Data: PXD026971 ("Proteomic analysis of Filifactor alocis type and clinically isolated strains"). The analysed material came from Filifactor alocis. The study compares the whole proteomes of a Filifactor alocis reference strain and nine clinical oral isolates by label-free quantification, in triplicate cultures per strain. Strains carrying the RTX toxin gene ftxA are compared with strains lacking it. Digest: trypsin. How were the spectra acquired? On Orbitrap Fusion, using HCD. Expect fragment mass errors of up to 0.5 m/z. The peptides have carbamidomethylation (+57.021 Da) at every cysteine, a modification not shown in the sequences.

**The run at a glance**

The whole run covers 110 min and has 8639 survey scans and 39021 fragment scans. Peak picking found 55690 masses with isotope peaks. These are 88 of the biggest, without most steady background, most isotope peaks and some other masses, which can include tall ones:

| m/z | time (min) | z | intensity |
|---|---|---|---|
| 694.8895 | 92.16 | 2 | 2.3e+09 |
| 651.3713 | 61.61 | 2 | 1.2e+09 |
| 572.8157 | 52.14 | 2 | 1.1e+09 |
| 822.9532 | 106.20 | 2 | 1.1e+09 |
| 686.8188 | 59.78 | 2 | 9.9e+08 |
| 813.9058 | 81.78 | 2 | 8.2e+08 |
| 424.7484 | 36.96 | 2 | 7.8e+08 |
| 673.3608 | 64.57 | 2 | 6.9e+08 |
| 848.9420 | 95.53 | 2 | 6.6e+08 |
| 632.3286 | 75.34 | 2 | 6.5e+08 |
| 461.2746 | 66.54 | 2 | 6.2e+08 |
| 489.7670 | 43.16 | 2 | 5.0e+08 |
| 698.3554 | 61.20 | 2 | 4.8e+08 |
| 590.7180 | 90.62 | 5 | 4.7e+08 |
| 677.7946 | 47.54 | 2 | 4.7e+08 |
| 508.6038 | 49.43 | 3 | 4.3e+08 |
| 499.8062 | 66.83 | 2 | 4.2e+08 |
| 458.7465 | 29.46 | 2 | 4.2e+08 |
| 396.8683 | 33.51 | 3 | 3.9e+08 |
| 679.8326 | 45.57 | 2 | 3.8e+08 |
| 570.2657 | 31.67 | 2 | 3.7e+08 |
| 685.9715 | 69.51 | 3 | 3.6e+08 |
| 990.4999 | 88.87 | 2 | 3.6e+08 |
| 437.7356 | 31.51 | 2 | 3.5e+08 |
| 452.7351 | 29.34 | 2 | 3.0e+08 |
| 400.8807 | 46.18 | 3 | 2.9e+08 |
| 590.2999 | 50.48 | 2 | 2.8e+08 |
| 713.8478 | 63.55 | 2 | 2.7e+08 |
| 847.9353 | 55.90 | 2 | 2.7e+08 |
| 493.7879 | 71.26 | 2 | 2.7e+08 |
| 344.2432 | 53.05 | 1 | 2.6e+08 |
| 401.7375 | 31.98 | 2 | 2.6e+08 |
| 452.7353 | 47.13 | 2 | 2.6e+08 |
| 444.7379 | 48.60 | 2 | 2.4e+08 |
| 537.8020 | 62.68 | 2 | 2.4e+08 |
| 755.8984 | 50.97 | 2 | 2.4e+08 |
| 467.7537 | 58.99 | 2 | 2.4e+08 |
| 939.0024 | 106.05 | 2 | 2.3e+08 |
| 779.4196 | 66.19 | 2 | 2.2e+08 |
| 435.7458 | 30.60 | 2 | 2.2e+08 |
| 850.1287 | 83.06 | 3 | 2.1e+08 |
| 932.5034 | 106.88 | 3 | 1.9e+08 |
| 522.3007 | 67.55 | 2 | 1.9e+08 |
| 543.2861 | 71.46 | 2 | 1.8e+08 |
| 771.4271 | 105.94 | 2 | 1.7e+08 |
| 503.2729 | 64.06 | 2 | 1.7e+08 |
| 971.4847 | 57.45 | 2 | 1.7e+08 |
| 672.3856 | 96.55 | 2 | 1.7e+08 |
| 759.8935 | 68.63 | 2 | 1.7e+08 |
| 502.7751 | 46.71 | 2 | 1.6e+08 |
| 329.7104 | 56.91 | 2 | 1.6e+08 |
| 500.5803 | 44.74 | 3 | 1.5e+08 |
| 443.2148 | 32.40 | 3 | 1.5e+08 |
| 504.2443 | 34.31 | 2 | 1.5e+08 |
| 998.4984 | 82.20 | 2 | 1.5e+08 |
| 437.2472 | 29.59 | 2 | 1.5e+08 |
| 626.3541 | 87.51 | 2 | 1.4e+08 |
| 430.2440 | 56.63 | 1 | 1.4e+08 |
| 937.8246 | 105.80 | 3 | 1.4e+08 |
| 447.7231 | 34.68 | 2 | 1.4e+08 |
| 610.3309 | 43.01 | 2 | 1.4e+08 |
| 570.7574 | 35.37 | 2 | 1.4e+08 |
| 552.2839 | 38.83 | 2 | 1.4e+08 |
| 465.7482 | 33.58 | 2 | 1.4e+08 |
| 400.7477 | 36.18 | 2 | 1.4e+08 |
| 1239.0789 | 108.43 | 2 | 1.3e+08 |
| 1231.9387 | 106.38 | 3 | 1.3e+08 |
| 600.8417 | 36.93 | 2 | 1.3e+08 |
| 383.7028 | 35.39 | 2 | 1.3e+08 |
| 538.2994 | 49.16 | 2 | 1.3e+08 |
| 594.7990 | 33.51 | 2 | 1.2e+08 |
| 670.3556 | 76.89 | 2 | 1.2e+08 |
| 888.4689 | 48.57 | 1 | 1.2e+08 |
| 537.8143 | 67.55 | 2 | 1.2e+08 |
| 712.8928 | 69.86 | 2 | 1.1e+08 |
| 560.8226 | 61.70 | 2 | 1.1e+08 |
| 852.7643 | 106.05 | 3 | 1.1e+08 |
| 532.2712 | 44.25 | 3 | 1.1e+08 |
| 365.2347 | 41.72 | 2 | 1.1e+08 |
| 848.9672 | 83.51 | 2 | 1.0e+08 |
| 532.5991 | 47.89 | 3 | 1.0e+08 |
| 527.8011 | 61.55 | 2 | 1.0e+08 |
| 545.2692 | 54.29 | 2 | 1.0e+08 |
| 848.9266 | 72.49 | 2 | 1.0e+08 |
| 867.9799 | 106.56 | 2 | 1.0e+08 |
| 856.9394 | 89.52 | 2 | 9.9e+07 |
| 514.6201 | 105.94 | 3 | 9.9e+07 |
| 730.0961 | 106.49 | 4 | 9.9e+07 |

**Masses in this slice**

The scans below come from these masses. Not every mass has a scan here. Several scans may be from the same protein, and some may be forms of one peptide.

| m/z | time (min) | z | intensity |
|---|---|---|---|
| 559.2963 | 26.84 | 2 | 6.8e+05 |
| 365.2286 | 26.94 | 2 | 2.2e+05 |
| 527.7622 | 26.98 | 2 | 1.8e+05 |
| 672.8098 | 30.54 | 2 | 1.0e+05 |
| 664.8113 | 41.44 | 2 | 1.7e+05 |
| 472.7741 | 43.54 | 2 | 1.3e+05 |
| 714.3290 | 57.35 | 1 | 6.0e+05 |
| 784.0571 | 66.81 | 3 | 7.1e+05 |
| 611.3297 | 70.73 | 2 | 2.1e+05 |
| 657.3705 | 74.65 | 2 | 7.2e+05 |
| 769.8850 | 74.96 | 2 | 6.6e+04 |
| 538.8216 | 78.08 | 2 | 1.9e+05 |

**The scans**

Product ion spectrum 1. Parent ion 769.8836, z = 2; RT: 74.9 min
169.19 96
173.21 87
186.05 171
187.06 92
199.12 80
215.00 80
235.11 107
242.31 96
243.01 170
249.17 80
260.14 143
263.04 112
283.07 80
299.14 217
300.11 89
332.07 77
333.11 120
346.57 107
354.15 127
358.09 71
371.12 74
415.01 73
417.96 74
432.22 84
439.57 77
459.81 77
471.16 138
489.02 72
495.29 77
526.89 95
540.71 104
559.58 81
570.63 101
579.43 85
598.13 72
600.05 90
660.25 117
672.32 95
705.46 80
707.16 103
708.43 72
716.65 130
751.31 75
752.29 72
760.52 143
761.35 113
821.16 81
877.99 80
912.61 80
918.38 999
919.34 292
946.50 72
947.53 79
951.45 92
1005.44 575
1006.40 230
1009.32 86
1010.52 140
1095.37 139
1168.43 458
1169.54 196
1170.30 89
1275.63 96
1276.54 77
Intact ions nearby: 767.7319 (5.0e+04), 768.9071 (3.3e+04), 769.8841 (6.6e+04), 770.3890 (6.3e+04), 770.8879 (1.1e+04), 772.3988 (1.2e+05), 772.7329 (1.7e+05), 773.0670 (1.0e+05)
Call: ANGQYSPIEFVTGR, 99%
Matched peaks:
918.38  y8
1005.44  y9
1168.43  y10
919.34  y8 M+1
1006.40  y9 M+1
1169.54  y10 M+1
186.05  b2
243.01  b3
354.15  b4-NH3
333.11  y3
432.22  y4
215.00  a3 or y2-NH3
459.81  y8++
371.12  b4
708.43  y6

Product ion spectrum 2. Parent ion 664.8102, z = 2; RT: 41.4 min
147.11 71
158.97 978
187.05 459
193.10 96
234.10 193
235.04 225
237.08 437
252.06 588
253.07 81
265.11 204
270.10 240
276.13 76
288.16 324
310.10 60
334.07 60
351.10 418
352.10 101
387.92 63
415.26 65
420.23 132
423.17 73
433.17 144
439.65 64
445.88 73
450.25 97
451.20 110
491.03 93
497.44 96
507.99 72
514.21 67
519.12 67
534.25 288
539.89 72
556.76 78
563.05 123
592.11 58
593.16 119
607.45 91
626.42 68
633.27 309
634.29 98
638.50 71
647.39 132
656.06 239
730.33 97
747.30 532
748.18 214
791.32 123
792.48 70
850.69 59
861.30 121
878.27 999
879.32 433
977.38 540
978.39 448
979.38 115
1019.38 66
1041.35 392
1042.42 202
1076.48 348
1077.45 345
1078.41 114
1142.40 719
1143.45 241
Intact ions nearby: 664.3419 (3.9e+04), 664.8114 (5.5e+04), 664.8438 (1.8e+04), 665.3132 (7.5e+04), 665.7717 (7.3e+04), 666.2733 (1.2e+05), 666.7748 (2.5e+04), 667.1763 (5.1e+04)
Call: SVTYMNVNGESK, 99%
Matched peaks:
878.27  y8
158.97  a2
1142.40  y10
747.30  y7
187.05  b2
879.32  y8 M+1
1041.35  y9
288.16  b3
633.27  y6
534.25  y5
1143.45  y10 M+1
270.10  b3-H2O
656.06  precursor-H2O++
748.18  y7 M+1
1042.42  y9 M+1
234.10  y2
433.17  b4-H2O
420.23  y4
861.30  y8-NH3
451.20  b4
634.29  y6 M+1
730.33  y7-NH3
423.17  a4
147.11  y1
439.65  y8++

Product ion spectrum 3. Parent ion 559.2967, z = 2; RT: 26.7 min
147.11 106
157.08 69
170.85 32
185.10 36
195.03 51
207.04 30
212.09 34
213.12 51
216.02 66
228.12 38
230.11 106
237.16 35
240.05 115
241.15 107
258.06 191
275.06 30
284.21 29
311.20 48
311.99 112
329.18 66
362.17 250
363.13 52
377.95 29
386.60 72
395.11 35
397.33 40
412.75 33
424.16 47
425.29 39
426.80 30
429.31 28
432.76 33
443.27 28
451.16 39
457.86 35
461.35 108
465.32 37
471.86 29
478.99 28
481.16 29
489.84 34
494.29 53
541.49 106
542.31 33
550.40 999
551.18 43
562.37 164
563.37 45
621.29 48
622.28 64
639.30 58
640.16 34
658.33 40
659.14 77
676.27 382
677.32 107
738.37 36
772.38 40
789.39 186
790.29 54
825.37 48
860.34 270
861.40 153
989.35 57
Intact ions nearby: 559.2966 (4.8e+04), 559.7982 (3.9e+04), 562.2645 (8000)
Call: QEALNTVSQK, 99%
Matched peaks:
550.40  precursor-H2O++
676.27  y6
860.34  y8
362.17  y3
258.06  b2
789.39  y7
562.37  y5
861.40  y8 M+1
240.05  b2-H2O
311.99  b3-NH3
461.35  y4
677.32  y6 M+1
230.11  a2
147.11  y1
329.18  b3
639.30  b6-H2O
989.35  y9
790.29  y7 M+1
363.13  y3 M+1
311.20  b3-H2O
825.37  b8-H2O
424.16  b4-H2O
563.37  y5 M+1
658.33  y6-H2O
772.38  y7-NH3
738.37  b7-H2O
275.06  y2
443.27  y4-H2O

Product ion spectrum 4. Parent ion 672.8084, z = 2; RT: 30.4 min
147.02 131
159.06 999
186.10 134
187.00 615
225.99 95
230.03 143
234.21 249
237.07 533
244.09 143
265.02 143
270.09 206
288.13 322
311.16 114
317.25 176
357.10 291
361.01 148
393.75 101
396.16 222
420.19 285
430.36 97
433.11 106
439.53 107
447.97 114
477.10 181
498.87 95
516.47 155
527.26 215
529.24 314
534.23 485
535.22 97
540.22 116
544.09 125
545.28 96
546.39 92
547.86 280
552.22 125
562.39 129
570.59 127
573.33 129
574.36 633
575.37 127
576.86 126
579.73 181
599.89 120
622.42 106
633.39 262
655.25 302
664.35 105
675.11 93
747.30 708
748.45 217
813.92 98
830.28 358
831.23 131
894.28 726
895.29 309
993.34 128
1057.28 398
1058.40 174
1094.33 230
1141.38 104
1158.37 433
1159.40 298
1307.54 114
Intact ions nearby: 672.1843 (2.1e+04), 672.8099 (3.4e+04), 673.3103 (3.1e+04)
Against scan 2, the neutral mass is about 16.00 Da heavier. Shared peaks include that scan's b2, b3, y1, y2, y4, y5, y6 and y7. Moved by the same mass, divided by the ion's charge: scan 2's y8 to 894.28, y8++ to 447.97, y9 to 1057.28, y10 to 1158.37.
Call: SVTYM(+15.99)NVNGESK, 99%
Matched peaks:
159.06  a2
894.28  y8
747.30  y7
187.00  b2
534.23  y5
1158.37  y10
1057.28  y9
288.13  b3
529.24  y9++
895.29  y8 M+1
1159.40  y10 M+1
420.19  y4
633.39  y6
234.21  y2
1094.33  b10-NH3
748.45  y7 M+1
270.09  b3-H2O
579.73  y10++
317.25  y6++
1058.40  y9 M+1
147.02  y1
447.97  y8++
433.11  b4-H2O
1141.38  y10-NH3
535.22  y5 M+1

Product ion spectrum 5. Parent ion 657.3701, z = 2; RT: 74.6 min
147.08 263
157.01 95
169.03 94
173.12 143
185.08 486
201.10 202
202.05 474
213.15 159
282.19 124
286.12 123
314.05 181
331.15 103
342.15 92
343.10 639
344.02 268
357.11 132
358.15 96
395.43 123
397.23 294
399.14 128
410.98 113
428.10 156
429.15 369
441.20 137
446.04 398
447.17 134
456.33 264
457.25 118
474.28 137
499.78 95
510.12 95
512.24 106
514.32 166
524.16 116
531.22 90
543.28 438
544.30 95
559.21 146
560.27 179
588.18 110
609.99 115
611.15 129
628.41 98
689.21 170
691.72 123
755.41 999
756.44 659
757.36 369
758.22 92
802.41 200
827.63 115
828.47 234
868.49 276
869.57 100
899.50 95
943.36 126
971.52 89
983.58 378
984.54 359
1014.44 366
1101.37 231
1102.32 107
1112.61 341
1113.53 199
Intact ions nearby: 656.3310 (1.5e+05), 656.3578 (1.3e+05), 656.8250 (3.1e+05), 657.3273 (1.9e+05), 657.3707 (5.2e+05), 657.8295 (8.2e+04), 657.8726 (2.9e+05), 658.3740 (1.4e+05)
Call: SNEDIVISLPVK, 99%
Matched peaks:
755.41  y7
343.10  y3
185.08  b2-NH3
202.05  b2
543.28  y5
446.04  b4
983.58  y9
429.15  b4-NH3
1112.61  y10
868.49  y8
456.33  y4
147.08  y1
1113.53  y10 M+1
314.05  b3-NH3
428.10  b4-H2O
559.21  b5
447.17  b4 M+1
331.15  b3
869.57  y8 M+1
544.30  y5 M+1
531.22  a5
971.52  b9

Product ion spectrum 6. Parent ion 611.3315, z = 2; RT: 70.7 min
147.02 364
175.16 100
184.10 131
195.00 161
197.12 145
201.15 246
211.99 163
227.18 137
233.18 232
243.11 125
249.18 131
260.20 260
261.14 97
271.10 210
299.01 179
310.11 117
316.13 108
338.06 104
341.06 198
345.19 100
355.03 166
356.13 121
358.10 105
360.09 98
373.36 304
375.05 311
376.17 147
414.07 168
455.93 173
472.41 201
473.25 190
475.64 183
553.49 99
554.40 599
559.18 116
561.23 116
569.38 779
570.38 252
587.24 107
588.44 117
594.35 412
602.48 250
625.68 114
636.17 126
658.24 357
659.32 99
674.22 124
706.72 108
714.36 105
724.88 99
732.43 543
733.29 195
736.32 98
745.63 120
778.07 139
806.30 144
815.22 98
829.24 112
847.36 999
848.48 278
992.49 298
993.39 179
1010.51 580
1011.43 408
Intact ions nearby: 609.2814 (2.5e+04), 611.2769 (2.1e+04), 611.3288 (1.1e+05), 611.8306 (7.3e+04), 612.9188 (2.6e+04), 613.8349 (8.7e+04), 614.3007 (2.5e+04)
Call: NPYDYPVLLK, 99%
Matched peaks:
847.36  y7
569.38  y5
554.40  y9++
1010.51  y8
732.43  y6
1011.43  y8 M+1
147.02  y1
375.05  b3
373.36  y3
992.49  y8-H2O
848.48  y7 M+1
260.20  y2
570.38  y5 M+1
602.48  precursor-H2O++
472.41  y4
993.39  y8-H2O M+1
211.99  b2
195.00  b2-NH3
184.10  a2
636.17  b5-NH3
243.11  y2-NH3
358.10  b3-NH3

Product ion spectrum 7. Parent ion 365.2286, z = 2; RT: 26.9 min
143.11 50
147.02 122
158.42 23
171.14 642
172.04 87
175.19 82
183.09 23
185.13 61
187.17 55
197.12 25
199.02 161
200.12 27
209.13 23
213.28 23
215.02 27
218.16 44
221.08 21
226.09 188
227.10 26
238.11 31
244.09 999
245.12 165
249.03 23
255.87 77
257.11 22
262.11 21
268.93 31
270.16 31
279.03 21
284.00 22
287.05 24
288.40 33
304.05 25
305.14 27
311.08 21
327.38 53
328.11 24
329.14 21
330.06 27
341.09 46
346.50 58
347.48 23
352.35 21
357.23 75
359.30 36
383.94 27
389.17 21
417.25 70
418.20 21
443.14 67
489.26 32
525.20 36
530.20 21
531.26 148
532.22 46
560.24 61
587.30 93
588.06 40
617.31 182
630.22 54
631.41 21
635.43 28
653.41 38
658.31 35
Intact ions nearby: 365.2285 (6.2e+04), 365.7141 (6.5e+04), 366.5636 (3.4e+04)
Call: VVSSIPK, 98%
Matched peaks:
244.09  y2
171.14  a2
226.09  y2-H2O
199.02  b2
531.26  y5
147.02  y1
357.23  y3
630.22  y6
532.22  y5 M+1
631.41  y6 M+1

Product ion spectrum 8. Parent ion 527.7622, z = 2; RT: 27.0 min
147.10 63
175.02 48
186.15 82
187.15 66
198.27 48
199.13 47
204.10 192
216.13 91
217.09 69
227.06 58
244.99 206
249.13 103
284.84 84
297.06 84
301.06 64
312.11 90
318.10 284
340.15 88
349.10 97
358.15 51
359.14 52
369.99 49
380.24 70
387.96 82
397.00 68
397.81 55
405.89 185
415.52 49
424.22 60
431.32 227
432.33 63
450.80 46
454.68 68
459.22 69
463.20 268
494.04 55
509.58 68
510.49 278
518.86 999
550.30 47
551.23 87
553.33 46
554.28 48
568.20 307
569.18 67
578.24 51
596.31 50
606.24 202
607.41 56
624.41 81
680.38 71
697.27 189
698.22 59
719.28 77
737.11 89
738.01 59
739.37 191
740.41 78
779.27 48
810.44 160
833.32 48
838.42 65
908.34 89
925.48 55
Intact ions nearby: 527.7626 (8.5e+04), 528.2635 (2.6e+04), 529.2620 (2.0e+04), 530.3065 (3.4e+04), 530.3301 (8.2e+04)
Call: EDLEHINGK, 99%
Matched peaks:
518.86  precursor-H2O++
568.20  y5
318.10  y3
463.20  y8++
431.32  y4
244.99  b2
606.24  b5-H2O
204.10  y2
697.27  y6
405.89  y7++
810.44  y7
349.10  y6++
216.13  y4++
908.34  b8
340.15  b3-H2O or y6-H2O++
551.23  y5-NH3
284.84  y5++
186.15  y2-H2O
719.28  b6-H2O
569.18  y5 M+1
301.06  y3-NH3
432.33  y4 M+1
147.10  y1
698.22  y6 M+1
227.06  b2-H2O
607.41  b5-H2O M+1
925.48  y8
358.15  b3
833.32  b7-H2O

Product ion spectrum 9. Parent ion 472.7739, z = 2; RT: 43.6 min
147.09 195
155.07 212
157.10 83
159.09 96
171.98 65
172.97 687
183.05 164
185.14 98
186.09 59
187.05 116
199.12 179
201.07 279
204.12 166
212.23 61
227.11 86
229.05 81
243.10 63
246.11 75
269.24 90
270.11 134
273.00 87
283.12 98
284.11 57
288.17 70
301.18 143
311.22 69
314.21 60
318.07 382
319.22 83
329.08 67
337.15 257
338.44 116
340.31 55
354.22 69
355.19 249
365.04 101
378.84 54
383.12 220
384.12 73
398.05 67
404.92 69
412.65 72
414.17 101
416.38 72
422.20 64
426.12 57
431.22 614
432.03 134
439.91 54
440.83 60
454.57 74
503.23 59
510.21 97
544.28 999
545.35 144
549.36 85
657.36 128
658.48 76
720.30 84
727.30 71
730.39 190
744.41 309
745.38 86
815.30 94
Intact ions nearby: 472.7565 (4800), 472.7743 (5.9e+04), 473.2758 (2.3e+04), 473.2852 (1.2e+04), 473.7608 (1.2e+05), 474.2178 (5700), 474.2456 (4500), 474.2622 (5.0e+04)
Call: EASIILNGK, 99%
Matched peaks:
544.28  y5
172.97  a2
431.22  y4
318.07  y3
744.41  y7
201.07  b2
383.12  b4-H2O
147.09  y1
204.12  y2
183.05  b2-H2O
545.35  y5 M+1
270.11  b3-H2O
432.03  y4 M+1
657.36  y6
187.05  y2-NH3
414.17  y4-NH3
745.38  y7 M+1
384.12  b4-H2O M+1
727.30  y7-NH3
288.17  b3

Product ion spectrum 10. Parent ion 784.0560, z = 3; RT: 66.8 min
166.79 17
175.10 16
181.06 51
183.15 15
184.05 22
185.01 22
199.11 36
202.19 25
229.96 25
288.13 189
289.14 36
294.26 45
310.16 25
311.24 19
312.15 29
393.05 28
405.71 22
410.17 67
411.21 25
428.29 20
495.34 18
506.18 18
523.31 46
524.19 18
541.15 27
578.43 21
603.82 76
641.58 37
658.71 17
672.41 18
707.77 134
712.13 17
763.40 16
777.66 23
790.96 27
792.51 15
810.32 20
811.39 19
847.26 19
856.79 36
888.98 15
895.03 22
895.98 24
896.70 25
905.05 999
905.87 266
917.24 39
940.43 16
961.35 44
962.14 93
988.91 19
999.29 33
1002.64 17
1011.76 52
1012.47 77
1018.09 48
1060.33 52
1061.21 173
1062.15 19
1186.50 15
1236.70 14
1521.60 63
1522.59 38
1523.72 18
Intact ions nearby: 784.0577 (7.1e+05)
Call: NDPTLPMGQEVVEEPGRPDIR selected as M+1, 99%
Matched peaks:
905.05  y16++
288.13  y2
707.77  y19+++
603.82  y16+++
410.17  b4-H2O
1521.60  b14-H2O
523.31  b5-H2O
961.35  y17++
1522.59  b14-H2O M+1
541.15  b5
790.96  y14++
310.16  b3-NH3
229.96  b2
895.98  y16-H2O++
405.71  y7++
428.29  b4
524.19  b5-H2O M+1

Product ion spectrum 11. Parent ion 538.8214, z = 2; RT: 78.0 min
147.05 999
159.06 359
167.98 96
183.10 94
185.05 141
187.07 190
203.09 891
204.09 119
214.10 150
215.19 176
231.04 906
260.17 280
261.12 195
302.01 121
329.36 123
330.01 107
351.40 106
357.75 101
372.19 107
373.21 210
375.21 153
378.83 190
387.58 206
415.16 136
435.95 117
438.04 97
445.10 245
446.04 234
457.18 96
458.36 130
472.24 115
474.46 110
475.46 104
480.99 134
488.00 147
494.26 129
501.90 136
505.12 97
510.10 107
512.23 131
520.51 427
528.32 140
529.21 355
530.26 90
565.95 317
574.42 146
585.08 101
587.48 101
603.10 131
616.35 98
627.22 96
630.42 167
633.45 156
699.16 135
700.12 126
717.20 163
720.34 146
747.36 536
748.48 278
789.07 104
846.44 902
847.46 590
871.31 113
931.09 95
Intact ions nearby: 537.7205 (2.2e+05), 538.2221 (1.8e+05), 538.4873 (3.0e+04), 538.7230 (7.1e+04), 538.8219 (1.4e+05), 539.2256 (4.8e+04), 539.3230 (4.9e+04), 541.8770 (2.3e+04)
Call: TEVNLFLIK, 99%
Matched peaks:
147.05  y1
231.04  b2
846.44  y7
203.09  a2
847.46  y7 M+1
747.36  y6
520.51  y4
260.17  y2
748.48  y6 M+1
373.21  y3
633.45  y5
330.01  b3
616.35  y5-NH3

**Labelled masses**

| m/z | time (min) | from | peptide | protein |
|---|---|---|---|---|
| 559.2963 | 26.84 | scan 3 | QEALNTVSQK | VanW-like protein (D6GR68) |
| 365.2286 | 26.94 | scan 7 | VVSSIPK | VanW-like protein (D6GR68) |
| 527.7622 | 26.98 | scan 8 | EDLEHINGK | VanW-like protein (D6GR68) |
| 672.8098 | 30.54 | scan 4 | SVTYM(+15.99)NVNGESK | VanW-like protein (D6GR68) |
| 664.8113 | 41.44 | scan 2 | SVTYMNVNGESK | VanW-like protein (D6GR68) |
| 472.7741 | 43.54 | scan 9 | EASIILNGK | VanW-like protein (D6GR68) |
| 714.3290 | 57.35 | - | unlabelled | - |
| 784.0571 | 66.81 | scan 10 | NDPTLPMGQEVVEEPGRPDIR selected as M+1 | VanW-like protein (D6GR68) |
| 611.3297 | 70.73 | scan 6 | NPYDYPVLLK | VanW-like protein (D6GR68) |
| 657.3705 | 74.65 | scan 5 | SNEDIVISLPVK | VanW-like protein (D6GR68) |
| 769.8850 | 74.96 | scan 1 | ANGQYSPIEFVTGR | RelA/SpoT domain protein (D6GSI6) |
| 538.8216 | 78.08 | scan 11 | TEVNLFLIK | RelA/SpoT domain protein (D6GSI6) |

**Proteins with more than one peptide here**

- Scans 1 and 11: 2 peptides of RelA/SpoT domain protein (HMPREF0389_00544, D6GSI6). These scans cover residues 31-44 and 250-258 of its 264 residues.
- Scans 2, 3, 4, 5, 6, 7, 8, 9 and 10: 8 peptides of VanW-like protein (HMPREF0389_00072, D6GR68). These scans cover residues 48-57, 183-194, 203-211, 265-273, 332-341, 369-375 and 381-413 of its 462 residues.